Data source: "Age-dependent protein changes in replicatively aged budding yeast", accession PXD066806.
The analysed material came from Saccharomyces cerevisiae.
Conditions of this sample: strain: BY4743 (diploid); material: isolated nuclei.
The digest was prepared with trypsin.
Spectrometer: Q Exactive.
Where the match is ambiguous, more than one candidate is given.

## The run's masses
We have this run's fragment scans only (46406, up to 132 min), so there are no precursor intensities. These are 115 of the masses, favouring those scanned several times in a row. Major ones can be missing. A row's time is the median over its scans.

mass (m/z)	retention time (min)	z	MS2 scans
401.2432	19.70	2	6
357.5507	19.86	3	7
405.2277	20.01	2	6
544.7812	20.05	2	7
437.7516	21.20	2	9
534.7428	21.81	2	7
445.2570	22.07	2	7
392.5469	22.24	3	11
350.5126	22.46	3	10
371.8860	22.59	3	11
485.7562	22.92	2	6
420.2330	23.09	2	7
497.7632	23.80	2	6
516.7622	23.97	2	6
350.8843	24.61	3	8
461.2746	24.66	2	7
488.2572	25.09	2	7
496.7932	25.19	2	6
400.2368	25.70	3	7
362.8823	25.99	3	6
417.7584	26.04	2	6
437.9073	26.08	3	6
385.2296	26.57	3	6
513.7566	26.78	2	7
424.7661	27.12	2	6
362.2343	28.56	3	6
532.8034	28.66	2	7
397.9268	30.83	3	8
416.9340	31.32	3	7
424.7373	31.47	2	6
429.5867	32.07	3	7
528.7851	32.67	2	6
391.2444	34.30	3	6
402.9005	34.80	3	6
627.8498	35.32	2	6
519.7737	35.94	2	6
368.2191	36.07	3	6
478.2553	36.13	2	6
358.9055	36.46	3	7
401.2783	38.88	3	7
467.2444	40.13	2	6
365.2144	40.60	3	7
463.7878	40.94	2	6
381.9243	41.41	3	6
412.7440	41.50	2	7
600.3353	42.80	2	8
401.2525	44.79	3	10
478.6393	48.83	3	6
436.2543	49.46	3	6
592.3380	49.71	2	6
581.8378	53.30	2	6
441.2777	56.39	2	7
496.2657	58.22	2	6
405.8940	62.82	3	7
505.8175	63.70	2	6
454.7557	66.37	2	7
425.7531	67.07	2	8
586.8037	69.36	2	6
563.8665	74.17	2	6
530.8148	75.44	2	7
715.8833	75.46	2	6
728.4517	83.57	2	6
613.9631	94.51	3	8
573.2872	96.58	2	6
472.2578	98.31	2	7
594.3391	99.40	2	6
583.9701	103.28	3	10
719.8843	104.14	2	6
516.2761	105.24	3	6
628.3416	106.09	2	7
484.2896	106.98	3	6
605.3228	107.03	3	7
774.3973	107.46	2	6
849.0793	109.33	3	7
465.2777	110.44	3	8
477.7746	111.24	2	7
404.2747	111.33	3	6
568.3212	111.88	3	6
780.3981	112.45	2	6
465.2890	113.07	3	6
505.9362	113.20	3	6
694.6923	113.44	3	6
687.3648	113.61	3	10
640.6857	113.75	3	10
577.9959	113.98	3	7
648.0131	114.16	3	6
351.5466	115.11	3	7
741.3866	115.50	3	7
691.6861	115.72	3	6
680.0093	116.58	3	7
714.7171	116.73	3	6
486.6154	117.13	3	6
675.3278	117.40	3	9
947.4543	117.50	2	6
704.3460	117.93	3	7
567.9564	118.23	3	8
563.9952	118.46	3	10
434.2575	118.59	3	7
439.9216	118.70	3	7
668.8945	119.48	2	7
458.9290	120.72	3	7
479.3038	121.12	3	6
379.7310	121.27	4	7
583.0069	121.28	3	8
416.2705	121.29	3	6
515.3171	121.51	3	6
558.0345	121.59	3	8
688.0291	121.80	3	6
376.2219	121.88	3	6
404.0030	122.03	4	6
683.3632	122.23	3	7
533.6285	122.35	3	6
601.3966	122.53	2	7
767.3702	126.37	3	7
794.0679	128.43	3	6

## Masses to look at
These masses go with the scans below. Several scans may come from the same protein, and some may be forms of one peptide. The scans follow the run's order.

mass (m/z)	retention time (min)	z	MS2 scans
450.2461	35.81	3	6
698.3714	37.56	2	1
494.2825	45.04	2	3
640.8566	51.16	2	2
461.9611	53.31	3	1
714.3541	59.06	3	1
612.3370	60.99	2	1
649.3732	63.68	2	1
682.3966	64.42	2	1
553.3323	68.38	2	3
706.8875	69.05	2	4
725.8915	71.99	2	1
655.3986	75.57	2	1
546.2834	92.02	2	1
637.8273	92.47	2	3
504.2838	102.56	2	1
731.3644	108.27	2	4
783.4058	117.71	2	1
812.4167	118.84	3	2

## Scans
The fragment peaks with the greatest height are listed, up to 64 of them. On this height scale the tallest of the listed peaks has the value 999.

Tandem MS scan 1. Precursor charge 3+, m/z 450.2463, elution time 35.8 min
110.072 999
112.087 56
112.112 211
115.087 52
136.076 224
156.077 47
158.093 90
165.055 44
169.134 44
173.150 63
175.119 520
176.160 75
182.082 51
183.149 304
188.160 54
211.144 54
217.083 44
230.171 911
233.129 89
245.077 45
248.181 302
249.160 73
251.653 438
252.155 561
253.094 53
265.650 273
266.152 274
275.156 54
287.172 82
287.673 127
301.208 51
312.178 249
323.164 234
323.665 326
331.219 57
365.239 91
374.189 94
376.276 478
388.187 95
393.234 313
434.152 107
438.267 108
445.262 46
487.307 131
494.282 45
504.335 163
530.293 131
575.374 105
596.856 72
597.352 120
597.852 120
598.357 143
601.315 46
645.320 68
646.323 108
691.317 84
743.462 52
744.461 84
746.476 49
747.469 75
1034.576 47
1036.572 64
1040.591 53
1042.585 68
Fragment assignments: 376.276 [y1], 504.335 [y2], 575.374 [y3], 393.234 [b1], 530.293 [b2], 265.650 [b2^2], 645.320 [b3], 323.164 [b3^2], 487.307 [y2-NH3], 365.239 [a1], 110.072 [H immonium], 136.076 [Y immonium], 230.171 [tag ion]
Best match: [TMT6plex]-YHDEAQK[TMT6plex] (very high, 98%)

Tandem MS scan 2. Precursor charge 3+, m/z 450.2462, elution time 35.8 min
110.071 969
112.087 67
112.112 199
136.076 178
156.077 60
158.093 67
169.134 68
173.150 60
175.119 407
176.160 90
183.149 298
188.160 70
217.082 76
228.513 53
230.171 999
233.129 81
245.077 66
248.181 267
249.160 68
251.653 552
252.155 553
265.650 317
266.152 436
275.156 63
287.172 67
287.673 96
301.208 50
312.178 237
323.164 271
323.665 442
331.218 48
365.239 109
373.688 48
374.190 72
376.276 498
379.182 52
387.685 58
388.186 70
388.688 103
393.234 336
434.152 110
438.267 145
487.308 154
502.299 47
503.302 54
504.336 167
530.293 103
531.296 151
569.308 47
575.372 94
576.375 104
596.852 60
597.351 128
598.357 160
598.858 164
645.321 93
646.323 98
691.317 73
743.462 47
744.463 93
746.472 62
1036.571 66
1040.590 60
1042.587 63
Same precursor as scan 1 and at about the same time. Recurring here: scan 1's b1, b2, b2^2, b3, b3^2, y1, y2 and y3.
Fragment assignments: 376.276 [y1], 504.336 [y2], 575.372 [y3], 393.234 [b1], 530.293 [b2], 265.650 [b2^2], 645.321 [b3], 323.164 [b3^2], 387.685 [b4^2], 487.308 [y2-NH3], 365.239 [a1], 502.299 [a2], 110.071 [H immonium], 136.076 [Y immonium], 230.171 [tag ion]
Best match: [TMT6plex]-YHDEAQK[TMT6plex] (very high, 98%)

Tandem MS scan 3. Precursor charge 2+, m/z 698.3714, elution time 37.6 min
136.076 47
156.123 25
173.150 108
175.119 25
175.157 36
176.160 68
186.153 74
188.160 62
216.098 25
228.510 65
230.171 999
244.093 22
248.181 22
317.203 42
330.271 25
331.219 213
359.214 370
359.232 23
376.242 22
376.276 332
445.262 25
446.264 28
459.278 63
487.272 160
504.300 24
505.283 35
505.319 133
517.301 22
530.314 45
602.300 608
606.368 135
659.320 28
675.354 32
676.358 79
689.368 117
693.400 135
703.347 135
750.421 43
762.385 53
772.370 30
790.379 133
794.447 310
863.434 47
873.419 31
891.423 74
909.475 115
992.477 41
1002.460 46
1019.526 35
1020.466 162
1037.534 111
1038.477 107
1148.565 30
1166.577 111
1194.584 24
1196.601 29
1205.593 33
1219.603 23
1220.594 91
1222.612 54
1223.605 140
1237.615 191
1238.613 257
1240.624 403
Fragment assignments: 376.276 [y1], 505.319 [y2], 606.368 [y3], 693.400 [y4], 794.447 [y5], 909.475 [y6], 1037.534 [y7], 359.214 [b1], 487.272 [b2], 602.300 [b3], 703.347 [b4], 790.379 [b5], 891.423 [b6], 1020.466 [b7], 1019.526 [y7-H2O], 772.370 [b5-H2O], 873.419 [b6-H2O], 1002.460 [b7-H2O], 331.219 [a1], 459.278 [a2], 675.354 [a4], 762.385 [a5], 863.434 [a6], 992.477 [a7], 689.368 [parent-H2O^2], 216.098 [QD-CO internal], 244.093 [QD internal], 230.171 [tag ion]
Best match: [TMT6plex]-EQDTSTEK[TMT6plex] (very high, 99%)

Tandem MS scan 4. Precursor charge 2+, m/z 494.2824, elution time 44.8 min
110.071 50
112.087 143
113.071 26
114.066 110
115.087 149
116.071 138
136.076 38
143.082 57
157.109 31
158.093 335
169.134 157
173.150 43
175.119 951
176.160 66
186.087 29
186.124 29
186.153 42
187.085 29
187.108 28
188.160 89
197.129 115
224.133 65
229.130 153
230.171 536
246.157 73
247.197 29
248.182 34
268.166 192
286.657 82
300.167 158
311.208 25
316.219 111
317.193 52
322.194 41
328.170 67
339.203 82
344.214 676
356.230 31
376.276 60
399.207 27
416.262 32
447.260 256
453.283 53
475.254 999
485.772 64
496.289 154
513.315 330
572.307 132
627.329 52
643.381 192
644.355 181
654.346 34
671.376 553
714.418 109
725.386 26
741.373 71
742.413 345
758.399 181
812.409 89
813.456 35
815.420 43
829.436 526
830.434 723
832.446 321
Fragment assignments: 175.119 [y1], 246.157 [y2], 317.193 [y3], 416.262 [y4], 513.315 [y5], 644.355 [y6], 344.214 [b1], 475.254 [b2], 572.307 [b3], 671.376 [b4], 742.413 [b5], 813.456 [b6], 157.109 [y1-H2O], 158.093 [y1-NH3], 229.130 [y2-NH3], 300.167 [y3-NH3], 496.289 [y5-NH3], 627.329 [y6-NH3], 654.346 [b4-NH3], 725.386 [b5-NH3], 316.219 [a1], 447.260 [a2], 643.381 [a4], 714.418 [a5], 485.772 [parent-NH3^2], 115.087 [AA-CO internal], 143.082 [AA internal], 169.134 [PV-CO internal], 197.129 [PV internal], 268.166 [PVA internal], 328.170 [MPV internal], 339.203 [PVAA internal], 399.207 [MPVA internal], 112.087 [R-NH3 immonium], 230.171 [tag ion]
Best match: [TMT6plex]-NMPVAAR (very high, 99%)

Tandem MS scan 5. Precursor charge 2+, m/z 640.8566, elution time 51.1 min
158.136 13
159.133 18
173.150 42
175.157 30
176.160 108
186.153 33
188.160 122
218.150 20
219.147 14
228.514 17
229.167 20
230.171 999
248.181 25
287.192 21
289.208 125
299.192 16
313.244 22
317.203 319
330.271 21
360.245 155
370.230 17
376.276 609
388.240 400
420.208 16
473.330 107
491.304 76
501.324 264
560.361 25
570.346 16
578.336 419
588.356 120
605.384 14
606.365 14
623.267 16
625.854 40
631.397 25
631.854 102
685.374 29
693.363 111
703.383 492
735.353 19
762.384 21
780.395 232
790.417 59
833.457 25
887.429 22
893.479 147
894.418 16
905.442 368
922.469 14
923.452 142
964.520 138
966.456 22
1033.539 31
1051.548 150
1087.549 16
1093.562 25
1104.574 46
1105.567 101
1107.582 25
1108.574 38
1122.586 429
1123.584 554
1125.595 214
Fragment assignments: 376.276 [y1], 491.304 [y2], 578.336 [y3], 693.363 [y4], 780.395 [y5], 893.479 [y6], 964.520 [y7], 317.203 [b1], 388.240 [b2], 501.324 [b3], 588.356 [b4], 703.383 [b5], 790.417 [b6], 905.442 [b7], 762.384 [y5-H2O], 370.230 [b2-H2O], 570.346 [b4-H2O], 685.374 [b5-H2O], 887.429 [b7-H2O], 289.208 [a1], 360.245 [a2], 473.330 [a3], 560.361 [a4], 631.854 [parent-H2O^2], 230.171 [tag ion]
Best match: [TMT6plex]-SALSDSDK[TMT6plex] (very high, 99%)

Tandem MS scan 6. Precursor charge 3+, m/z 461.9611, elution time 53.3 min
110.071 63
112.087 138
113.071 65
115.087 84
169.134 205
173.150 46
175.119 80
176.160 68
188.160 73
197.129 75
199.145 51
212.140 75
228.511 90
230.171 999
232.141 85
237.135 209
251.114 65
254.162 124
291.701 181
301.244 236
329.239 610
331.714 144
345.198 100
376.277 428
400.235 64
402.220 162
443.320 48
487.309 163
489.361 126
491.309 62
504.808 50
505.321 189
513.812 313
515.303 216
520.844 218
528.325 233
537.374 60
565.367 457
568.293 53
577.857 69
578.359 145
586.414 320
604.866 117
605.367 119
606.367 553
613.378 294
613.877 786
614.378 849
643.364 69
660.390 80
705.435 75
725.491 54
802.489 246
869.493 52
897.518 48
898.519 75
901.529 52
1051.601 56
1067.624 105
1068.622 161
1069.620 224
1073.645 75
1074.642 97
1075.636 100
Fragment assignments: 376.277 [y1], 505.321 [y2], 606.367 [y3], 705.435 [y4], 802.489 [y5], 528.325 [y7^2], 329.239 [b1], 291.701 [b3^2], 504.808 [b7^2], 487.309 [y2-H2O], 565.367 [b3-NH3], 331.714 [b4-NH3^2], 301.244 [a1], 112.087 [R-NH3 immonium], 230.171 [tag ion]
Best match: [TMT6plex]-VPRPVTEK[TMT6plex] (very high, 99%)

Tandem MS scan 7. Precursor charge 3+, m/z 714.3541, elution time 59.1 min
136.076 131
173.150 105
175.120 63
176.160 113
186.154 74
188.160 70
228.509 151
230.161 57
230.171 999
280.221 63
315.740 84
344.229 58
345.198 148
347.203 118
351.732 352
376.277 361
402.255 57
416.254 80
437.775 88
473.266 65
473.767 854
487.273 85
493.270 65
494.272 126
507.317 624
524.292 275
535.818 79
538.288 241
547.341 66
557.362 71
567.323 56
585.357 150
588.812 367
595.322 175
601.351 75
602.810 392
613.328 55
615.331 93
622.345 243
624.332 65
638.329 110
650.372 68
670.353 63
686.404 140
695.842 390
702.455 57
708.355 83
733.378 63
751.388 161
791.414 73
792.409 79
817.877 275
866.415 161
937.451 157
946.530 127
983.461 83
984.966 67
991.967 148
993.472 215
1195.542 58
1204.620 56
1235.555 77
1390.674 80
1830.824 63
Fragment assignments: 376.277 [y1], 507.317 [y2], 622.345 [y3], 751.388 [y4], 866.415 [y5], 937.451 [y6], 1195.542 [y8], 702.455 [b2], 351.732 [b2^2], 416.254 [b3^2], 946.530 [b4], 473.767 [b4^2], 538.288 [b5^2], 1204.620 [b6], 602.810 [b6^2], 638.329 [b7^2], 1390.674 [b8], 695.842 [b8^2], 817.877 [b10^2], 733.378 [y4-H2O], 708.355 [parent-H2O^3], 230.171 [tag ion]
Best match: [TMT6plex]-K[TMT6plex]DEDEEADEDMK[TMT6plex] (very high, 99%)

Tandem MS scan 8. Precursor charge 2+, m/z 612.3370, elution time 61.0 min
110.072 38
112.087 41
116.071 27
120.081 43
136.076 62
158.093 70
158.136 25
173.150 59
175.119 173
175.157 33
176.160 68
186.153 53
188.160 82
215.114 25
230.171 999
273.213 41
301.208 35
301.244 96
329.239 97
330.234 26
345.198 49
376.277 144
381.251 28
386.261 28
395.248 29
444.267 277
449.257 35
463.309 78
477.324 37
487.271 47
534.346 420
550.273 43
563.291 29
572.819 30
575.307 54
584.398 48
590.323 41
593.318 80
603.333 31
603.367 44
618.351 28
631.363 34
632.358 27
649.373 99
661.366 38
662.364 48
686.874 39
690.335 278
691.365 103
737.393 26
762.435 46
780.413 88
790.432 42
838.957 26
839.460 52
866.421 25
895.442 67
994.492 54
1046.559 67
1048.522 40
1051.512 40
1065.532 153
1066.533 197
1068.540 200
Fragment assignments: 376.277 [y1], 477.324 [y2], 534.346 [y3], 649.373 [y4], 780.413 [y5], 895.442 [y6], 329.239 [b1], 444.267 [b2], 575.307 [b3], 690.335 [b4], 631.363 [y4-H2O], 301.244 [a1], 603.333 [parent-H2O^2], 230.171 [tag ion]
Best match: [TMT6plex]-VDMN[Deamidated]GTK[TMT6plex] (very high, 99%)

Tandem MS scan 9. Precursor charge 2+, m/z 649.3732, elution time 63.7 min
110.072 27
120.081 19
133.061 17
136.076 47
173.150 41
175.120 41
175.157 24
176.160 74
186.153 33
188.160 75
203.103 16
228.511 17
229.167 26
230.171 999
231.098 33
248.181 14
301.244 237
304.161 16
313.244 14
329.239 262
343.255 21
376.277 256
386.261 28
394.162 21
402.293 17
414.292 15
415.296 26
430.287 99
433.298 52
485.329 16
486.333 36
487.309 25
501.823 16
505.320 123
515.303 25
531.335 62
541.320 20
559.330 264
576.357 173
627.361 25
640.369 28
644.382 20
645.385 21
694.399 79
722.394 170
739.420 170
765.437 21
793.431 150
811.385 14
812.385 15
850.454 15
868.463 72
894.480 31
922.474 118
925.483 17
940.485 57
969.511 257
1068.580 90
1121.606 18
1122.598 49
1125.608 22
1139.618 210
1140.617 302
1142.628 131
Fragment assignments: 376.277 [y1], 505.320 [y2], 576.357 [y3], 739.420 [y4], 868.463 [y5], 969.511 [y6], 329.239 [b1], 430.287 [b2], 559.330 [b3], 722.394 [b4], 793.431 [b5], 922.474 [b6], 487.309 [y2-H2O], 850.454 [y5-H2O], 541.320 [b3-H2O], 301.244 [a1], 402.293 [a2], 531.335 [a3], 694.399 [a4], 765.437 [a5], 894.480 [a6], 640.369 [parent-H2O^2], 203.103 [TE-CO internal], 231.098 [TE internal], 394.162 [TEY internal], 136.076 [Y immonium], 230.171 [tag ion]
Best match: [TMT6plex]-VTEYAEK[TMT6plex] (very high, 99%)

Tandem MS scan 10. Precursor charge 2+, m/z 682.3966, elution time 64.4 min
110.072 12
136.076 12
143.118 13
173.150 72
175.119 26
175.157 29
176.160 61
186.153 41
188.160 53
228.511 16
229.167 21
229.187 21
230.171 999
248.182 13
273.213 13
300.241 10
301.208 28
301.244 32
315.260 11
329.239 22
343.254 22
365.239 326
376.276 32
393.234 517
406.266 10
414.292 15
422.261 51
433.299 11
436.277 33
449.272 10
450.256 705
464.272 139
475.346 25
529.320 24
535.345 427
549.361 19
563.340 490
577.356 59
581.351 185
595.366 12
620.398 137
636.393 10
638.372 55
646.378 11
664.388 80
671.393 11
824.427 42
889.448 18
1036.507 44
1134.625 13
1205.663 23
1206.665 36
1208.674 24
Fragment assignments: 376.276 [y1], 475.346 [y2], 343.254 [b1], 414.292 [b2], 529.320 [b3], 889.448 [b7], 315.260 [a1], 230.171 [tag ion]
Best match: [TMT6plex]-LADSTGDVK[TMT6plex] (high, 90%)

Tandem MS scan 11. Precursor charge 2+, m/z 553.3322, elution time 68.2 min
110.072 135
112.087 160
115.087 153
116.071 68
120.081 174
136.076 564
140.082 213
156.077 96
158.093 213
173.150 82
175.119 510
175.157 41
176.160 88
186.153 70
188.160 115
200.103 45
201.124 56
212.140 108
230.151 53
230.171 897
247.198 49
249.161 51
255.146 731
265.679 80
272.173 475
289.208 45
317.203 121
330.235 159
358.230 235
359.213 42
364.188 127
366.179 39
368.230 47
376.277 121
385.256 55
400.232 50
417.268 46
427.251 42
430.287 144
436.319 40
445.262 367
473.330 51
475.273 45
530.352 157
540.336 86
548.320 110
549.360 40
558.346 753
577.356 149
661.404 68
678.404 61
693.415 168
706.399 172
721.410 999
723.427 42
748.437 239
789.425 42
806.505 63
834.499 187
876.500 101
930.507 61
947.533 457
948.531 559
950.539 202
Fragment assignments: 175.119 [y1], 272.173 [y2], 385.256 [y3], 548.320 [y4], 661.404 [y5], 748.437 [y6], 358.230 [b1], 445.262 [b2], 558.346 [b3], 721.410 [b4], 834.499 [b5], 158.093 [y1-NH3], 255.146 [y2-NH3], 368.230 [y3-NH3], 427.251 [b2-H2O], 540.336 [b3-H2O], 330.235 [a1], 417.268 [a2], 530.352 [a3], 693.415 [a4], 806.505 [a5], 201.124 [SI internal], 364.188 [SIY internal], 112.087 [R-NH3 immonium], 136.076 [Y immonium], 230.171 [tag ion]
Best match: [TMT6plex]-QSIYIPR (very high, 99%)

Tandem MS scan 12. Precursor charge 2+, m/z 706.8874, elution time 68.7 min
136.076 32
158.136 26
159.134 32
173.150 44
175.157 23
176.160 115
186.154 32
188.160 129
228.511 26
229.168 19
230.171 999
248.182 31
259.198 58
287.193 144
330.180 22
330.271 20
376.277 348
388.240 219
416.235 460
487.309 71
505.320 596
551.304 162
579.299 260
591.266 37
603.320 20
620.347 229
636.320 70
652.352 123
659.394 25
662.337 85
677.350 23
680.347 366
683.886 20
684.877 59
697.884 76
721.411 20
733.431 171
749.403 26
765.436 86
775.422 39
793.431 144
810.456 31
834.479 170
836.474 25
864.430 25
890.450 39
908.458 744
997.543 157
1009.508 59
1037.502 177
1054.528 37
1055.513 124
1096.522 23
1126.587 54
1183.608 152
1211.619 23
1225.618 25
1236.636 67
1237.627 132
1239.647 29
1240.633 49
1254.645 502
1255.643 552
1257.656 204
Fragment assignments: 376.277 [y1], 505.320 [y2], 620.347 [y3], 733.431 [y4], 834.479 [y5], 997.543 [y6], 1126.587 [y7], 287.193 [b1], 416.235 [b2], 579.299 [b3], 680.347 [b4], 793.431 [b5], 908.458 [b6], 1037.502 [b7], 487.309 [y2-H2O], 603.320 [y3-NH3], 662.337 [b4-H2O], 775.422 [b5-H2O], 890.450 [b6-H2O], 259.198 [a1], 388.240 [a2], 551.304 [a3], 652.352 [a4], 765.436 [a5], 1009.508 [a7], 697.884 [parent-H2O^2], 136.076 [Y immonium], 230.171 [tag ion]
Best match: [TMT6plex]-GEYTLDEK[TMT6plex] (very high, 99%)

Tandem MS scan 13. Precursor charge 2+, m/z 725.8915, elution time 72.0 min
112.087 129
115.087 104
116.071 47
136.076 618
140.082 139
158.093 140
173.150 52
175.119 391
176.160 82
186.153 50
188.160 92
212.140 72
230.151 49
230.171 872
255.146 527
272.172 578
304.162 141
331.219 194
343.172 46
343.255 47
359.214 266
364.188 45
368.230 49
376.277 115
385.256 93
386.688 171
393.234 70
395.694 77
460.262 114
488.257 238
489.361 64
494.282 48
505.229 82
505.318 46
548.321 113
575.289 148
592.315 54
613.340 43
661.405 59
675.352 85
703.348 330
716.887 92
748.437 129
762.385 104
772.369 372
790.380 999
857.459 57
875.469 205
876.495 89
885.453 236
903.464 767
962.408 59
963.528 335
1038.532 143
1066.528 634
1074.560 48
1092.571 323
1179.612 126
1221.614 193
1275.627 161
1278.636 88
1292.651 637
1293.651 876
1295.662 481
Relative to scan 11, the neutral mass is about 345.12 Da heavier. Shared peaks include scan 11's y1, y2, y3, y4, y5 and y6. Shifted by that mass: that scan's b1 to 703.348 (b4 here), b2 to 790.380 (b5 here), b3 to 903.464 (b6 here), b4 to 1066.528 (b7 here), b5 to 1179.612 (b8 here).
Fragment assignments: 175.119 [y1], 272.172 [y2], 385.256 [y3], 548.321 [y4], 661.405 [y5], 748.437 [y6], 876.495 [y7], 963.528 [y8], 1092.571 [y9], 359.214 [b1], 488.257 [b2], 575.289 [b3], 703.348 [b4], 790.380 [b5], 903.464 [b6], 1066.528 [b7], 1179.612 [b8], 158.093 [y1-NH3], 255.146 [y2-NH3], 368.230 [y3-NH3], 1074.560 [y9-H2O], 772.369 [b5-H2O], 885.453 [b6-H2O], 331.219 [a1], 460.262 [a2], 675.352 [a4], 762.385 [a5], 875.469 [a6], 1038.532 [a7], 716.887 [parent-H2O^2], 364.188 [SIY internal], 112.087 [R-NH3 immonium], 136.076 [Y immonium], 230.171 [tag ion]
Best match: [TMT6plex]-EESQSIYIPR (very high, 99%)

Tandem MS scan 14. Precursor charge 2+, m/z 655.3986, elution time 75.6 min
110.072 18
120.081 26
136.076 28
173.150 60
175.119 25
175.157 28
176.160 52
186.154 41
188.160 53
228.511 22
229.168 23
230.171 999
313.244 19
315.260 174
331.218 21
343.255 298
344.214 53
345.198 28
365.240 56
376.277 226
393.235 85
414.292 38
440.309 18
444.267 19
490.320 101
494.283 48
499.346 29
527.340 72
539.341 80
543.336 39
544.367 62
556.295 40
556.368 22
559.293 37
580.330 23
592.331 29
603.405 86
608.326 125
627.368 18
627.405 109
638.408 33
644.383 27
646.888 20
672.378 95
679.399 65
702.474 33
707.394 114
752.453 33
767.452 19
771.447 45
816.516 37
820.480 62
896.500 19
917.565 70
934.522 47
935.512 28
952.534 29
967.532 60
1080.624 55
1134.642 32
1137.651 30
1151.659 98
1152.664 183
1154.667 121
Fragment assignments: 376.277 [y1], 490.320 [y2], 603.405 [y3], 702.474 [y4], 816.516 [y5], 917.565 [y6], 393.235 [b1], 494.283 [b2], 608.326 [b3], 707.394 [b4], 820.480 [b5], 934.522 [b6], 365.240 [a1], 580.330 [a3], 679.399 [a4], 646.888 [parent-NH3^2], 136.076 [Y immonium], 230.171 [tag ion]
Best match: [TMT6plex]-YTNVLNK[TMT6plex] (very high, 99%)

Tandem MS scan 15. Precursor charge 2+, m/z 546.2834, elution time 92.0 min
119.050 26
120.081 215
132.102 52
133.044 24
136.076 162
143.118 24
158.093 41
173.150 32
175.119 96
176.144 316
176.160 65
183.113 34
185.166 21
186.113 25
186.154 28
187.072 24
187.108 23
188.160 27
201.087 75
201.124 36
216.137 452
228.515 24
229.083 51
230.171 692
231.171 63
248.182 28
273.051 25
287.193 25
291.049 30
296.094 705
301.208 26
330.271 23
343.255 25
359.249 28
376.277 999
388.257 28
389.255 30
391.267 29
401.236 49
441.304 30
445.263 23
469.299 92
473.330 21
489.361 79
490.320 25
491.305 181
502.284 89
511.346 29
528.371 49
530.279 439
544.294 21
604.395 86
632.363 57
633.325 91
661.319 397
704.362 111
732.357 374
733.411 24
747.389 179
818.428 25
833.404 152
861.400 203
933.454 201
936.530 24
Fragment assignments: 132.102 [y1], 231.171 [y2], 287.193 [b1], 401.236 [b2], 530.279 [b3], 661.319 [b4], 732.357 [b5], 861.400 [b6], 502.284 [a3], 633.325 [a4], 704.362 [a5], 833.404 [a6], 230.171 [tag ion]
Best match: [TMT6plex]-GNEMAEVL (very high, 99%)

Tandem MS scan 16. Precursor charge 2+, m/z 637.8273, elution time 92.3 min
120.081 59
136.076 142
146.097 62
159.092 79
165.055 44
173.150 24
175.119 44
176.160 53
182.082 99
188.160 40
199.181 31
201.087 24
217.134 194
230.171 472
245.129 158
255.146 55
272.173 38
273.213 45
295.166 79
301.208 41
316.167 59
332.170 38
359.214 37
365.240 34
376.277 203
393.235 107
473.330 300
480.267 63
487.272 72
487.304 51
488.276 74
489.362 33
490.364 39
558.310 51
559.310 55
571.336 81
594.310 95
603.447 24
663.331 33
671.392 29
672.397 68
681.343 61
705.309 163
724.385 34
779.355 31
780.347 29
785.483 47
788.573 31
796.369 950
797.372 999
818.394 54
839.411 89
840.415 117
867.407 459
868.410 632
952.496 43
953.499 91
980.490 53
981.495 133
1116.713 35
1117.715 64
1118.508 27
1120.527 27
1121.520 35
Fragment assignments: 182.082 [y1], 295.166 [y2], 393.235 [b1], 480.267 [b2], 594.310 [b3], 681.343 [b4], 796.369 [b5], 867.407 [b6], 980.490 [b7], 663.331 [b4-H2O], 365.240 [a1], 839.411 [a6], 952.496 [a7], 136.076 [Y immonium], 230.171 [tag ion]
Best match: [TMT6plex]-YSNSDAIIY (very high, 99%)

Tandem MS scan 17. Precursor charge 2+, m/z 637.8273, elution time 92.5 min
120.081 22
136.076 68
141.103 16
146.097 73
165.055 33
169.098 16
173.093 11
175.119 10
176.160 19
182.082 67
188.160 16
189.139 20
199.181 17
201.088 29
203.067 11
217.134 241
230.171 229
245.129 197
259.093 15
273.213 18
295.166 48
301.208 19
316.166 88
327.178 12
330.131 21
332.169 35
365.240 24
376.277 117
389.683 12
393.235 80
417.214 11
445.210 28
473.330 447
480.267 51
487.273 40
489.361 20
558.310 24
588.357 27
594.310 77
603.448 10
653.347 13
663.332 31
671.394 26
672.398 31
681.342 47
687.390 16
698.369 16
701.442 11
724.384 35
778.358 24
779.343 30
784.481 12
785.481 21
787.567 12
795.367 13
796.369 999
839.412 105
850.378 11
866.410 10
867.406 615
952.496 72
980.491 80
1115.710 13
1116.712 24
Same precursor as scan 16 and at about the same time. Recurring here: scan 16's b2, b3, b4, b5, b6, b7, y1 and y2.
Fragment assignments: 182.082 [y1], 295.166 [y2], 393.235 [b1], 480.267 [b2], 594.310 [b3], 681.342 [b4], 796.369 [b5], 867.406 [b6], 980.491 [b7], 663.332 [b4-H2O], 778.358 [b5-H2O], 779.343 [b5-NH3], 850.378 [b6-NH3], 365.240 [a1], 653.347 [a4], 839.412 [a6], 952.496 [a7], 203.067 [SD internal], 136.076 [Y immonium], 230.171 [tag ion]
Best match: [TMT6plex]-YSNSDAIIY (very high, 99%)

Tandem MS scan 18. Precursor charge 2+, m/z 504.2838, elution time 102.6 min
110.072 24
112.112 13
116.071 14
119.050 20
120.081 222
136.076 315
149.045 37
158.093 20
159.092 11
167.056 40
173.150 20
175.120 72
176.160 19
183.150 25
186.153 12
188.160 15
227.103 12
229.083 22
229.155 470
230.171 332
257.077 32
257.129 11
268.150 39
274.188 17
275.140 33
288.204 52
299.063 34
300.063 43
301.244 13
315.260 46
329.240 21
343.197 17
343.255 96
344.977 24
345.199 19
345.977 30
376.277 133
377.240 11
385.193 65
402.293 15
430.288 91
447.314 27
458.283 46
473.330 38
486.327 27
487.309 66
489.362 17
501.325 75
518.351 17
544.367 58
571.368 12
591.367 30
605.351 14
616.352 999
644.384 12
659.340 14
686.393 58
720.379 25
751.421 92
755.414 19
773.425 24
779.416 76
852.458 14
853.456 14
Fragment assignments: 229.155 [y2], 343.255 [b1], 430.288 [b2], 501.325 [b3], 616.352 [b4], 779.416 [b5], 315.260 [a1], 402.293 [a2], 473.330 [a3], 751.421 [a5], 136.076 [Y immonium], 230.171 [tag ion]
Best match: [TMT6plex]-LSADYPL (moderate, 80%)

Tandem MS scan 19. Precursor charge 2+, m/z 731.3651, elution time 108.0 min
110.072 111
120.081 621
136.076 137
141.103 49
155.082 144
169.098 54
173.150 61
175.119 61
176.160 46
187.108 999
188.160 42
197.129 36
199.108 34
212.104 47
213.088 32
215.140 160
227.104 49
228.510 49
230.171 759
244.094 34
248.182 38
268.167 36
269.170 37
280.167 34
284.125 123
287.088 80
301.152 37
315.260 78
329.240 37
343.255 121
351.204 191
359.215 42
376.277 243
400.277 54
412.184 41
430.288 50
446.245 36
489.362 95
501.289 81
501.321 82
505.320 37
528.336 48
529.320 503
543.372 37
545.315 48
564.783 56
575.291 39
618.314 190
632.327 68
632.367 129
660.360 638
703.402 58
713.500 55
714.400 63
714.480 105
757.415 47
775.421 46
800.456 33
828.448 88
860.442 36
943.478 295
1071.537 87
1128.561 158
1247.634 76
Fragment assignments: 187.108 [y2], 343.255 [b1], 400.277 [b2], 529.320 [b3], 660.360 [b4], 757.415 [b5], 828.448 [b6], 943.478 [b7], 1071.537 [b8], 1128.561 [b9], 169.098 [y2-H2O], 315.260 [a1], 501.321 [a3], 632.367 [a4], 800.456 [a6], 244.094 [DQ internal], 284.125 [PAD internal], 412.184 [PADQ internal], 120.081 [F immonium], 230.171 [tag ion]
Best match: [TMT6plex]-LGEMPADQGFPA (very high, 99%)

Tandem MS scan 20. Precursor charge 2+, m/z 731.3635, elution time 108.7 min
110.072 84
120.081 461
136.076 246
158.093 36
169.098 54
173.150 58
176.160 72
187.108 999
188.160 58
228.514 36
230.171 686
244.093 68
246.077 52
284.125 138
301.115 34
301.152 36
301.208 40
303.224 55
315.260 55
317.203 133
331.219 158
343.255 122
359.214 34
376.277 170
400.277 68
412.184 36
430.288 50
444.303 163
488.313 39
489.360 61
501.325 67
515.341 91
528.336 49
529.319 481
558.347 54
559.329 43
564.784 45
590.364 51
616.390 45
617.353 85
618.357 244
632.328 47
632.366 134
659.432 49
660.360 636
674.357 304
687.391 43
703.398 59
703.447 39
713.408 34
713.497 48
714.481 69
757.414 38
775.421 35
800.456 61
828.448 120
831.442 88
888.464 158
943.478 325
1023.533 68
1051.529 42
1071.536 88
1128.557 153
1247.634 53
The same precursor as scan 19. Recurring here: that scan's b3, b4, b5, b6, b7, b8, b9 and y2.
Fragment assignments: 187.108 [y2], 343.255 [b1], 400.277 [b2], 529.319 [b3], 660.360 [b4], 757.414 [b5], 828.448 [b6], 943.478 [b7], 1071.536 [b8], 1128.557 [b9], 169.098 [y2-H2O], 315.260 [a1], 501.325 [a3], 632.366 [a4], 800.456 [a6], 244.093 [DQ internal], 284.125 [PAD internal], 301.115 [DQG internal], 412.184 [PADQ internal], 120.081 [F immonium], 230.171 [tag ion]
Best match: [TMT6plex]-LGEMPADQGFPA (very high, 99%)

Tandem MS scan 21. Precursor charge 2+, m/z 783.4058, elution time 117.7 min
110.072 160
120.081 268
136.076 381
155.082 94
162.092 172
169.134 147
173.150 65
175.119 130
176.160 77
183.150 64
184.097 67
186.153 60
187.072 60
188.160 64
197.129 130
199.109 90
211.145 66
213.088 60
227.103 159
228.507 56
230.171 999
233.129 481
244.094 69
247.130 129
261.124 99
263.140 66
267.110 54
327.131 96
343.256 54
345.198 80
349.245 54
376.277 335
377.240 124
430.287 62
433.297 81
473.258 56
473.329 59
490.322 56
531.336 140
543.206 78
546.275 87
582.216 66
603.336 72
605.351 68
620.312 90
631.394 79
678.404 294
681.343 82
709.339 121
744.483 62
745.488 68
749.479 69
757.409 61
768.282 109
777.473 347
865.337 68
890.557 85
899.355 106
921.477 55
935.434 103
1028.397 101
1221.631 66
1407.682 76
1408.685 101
Fragment assignments: 175.119 [y1], 631.394 [y5], 1221.631 [y10], 345.198 [b1], 546.275 [b3], 709.339 [b4], 935.434 [b6], 681.343 [a4], 120.081 [F immonium], 136.076 [Y immonium], 230.171 [tag ion]
Best match: [TMT6plex]-DSNYPEFPVLR (low, 55%)

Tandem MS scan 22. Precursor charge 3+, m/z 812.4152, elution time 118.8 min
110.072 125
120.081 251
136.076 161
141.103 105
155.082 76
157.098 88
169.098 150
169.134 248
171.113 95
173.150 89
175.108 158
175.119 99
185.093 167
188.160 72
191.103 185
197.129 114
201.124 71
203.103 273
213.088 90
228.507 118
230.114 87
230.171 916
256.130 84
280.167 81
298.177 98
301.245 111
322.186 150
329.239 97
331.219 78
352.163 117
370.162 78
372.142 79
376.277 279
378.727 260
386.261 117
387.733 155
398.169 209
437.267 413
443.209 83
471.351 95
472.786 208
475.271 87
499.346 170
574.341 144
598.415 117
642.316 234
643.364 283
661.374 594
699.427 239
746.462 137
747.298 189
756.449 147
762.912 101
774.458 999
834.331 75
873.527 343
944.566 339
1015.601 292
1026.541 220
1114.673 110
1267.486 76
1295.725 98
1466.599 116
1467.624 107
Fragment assignments: 191.103 [y2], 331.219 [b1], 475.271 [b3], 574.341 [b4], 661.374 [b5], 774.458 [b6], 873.527 [b7], 944.566 [b8], 1015.601 [b9], 1114.673 [b10], 643.364 [b5-H2O], 756.449 [b6-H2O], 746.462 [a6], 256.130 [SPA internal], 280.167 [PVT-H2O internal], 298.177 [PVT internal], 398.169 [PAGGD internal], 120.081 [F immonium], 230.171 [tag ion]
Best match: [TMT6plex]-TGSVSIVAAVSPAGGDFSDPVTTA (high, 90%)

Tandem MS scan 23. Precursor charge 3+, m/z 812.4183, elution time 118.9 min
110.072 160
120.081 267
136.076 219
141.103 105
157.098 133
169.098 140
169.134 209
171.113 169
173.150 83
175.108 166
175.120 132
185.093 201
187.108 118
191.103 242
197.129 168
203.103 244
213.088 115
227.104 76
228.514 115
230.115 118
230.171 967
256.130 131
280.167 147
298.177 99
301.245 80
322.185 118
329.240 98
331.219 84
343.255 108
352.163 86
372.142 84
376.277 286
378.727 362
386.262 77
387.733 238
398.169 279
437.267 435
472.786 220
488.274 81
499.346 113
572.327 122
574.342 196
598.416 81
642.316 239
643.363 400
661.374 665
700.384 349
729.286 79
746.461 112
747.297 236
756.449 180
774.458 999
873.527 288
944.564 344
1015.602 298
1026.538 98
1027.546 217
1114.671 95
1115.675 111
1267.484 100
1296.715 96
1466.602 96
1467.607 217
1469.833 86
Same precursor as scan 22 and at about the same time. Recurring here: scan 22's b4, b5, b6, b7, b8, b9, b10 and y2.
Fragment assignments: 191.103 [y2], 488.274 [y5], 331.219 [b1], 574.342 [b4], 661.374 [b5], 774.458 [b6], 873.527 [b7], 944.564 [b8], 1015.602 [b9], 1114.671 [b10], 643.363 [b5-H2O], 756.449 [b6-H2O], 746.461 [a6], 256.130 [SPA internal], 280.167 [PVT-H2O internal], 298.177 [PVT internal], 398.169 [PAGGD internal], 120.081 [F immonium], 230.171 [tag ion], 1115.675 [b10 isotope]
Best match: [TMT6plex]-TGSVSIVAAVSPAGGDFSDPVTTA (high, 90%)

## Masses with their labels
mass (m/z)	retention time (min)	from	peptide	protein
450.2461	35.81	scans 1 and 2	[TMT6plex]-YHDEAQK[TMT6plex]	VMA1
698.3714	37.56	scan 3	[TMT6plex]-EQDTSTEK[TMT6plex]	PRE9
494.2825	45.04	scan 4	[TMT6plex]-NMPVAAR	VMA1
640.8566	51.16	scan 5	[TMT6plex]-SALSDSDK[TMT6plex]	VMA1
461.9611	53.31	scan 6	[TMT6plex]-VPRPVTEK[TMT6plex]	VMA1
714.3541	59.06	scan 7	[TMT6plex]-K[TMT6plex]DEDEEADEDMK[TMT6plex]	PRE9
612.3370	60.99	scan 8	[TMT6plex]-VDMN[Deamidated]GTK[TMT6plex]	VMA1
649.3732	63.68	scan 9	[TMT6plex]-VTEYAEK[TMT6plex]	VMA1
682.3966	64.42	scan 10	[TMT6plex]-LADSTGDVK[TMT6plex]	VMA1
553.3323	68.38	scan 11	[TMT6plex]-QSIYIPR	VMA1
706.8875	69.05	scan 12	[TMT6plex]-GEYTLDEK[TMT6plex]	VMA1
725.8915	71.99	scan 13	[TMT6plex]-EESQSIYIPR	VMA1
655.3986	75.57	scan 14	[TMT6plex]-YTNVLNK[TMT6plex]	VMA1
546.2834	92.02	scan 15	[TMT6plex]-GNEMAEVL	VMA1
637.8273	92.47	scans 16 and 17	[TMT6plex]-YSNSDAIIY	VMA1
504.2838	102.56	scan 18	[TMT6plex]-LSADYPL (uncertain)	VMA1, if the peptide is right
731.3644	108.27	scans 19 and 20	[TMT6plex]-LGEMPADQGFPA	VMA1
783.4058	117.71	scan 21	[TMT6plex]-DSNYPEFPVLR (uncertain)	VMA1, if the peptide is right
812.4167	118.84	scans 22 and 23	[TMT6plex]-TGSVSIVAAVSPAGGDFSDPVTTA	VMA1

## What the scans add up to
- Scans 1, 2, 4, 5, 6, 8, 9, 10, 11, 12, 13, 14, 15, 16, 17, 19, 20, 22 and 23: 15 peptides of V-type proton ATPase catalytic subunit A (VMA1, P17255). These scans cover residues 118-127, 190-197, 220-227, 273-281, 522-528, 653-659, 742-749, 778-784, 826-837, 862-885, 918-924, 960-967, 1008-1014 and 1025-1033 of its 1071 residues. Scans 18 and 21 may belong here too.
- Scans 3 and 7: 2 peptides of Proteasome subunit alpha type-3 (PRE9, P23638). These scans cover residues 58-65 and 247-258 of its 258 residues.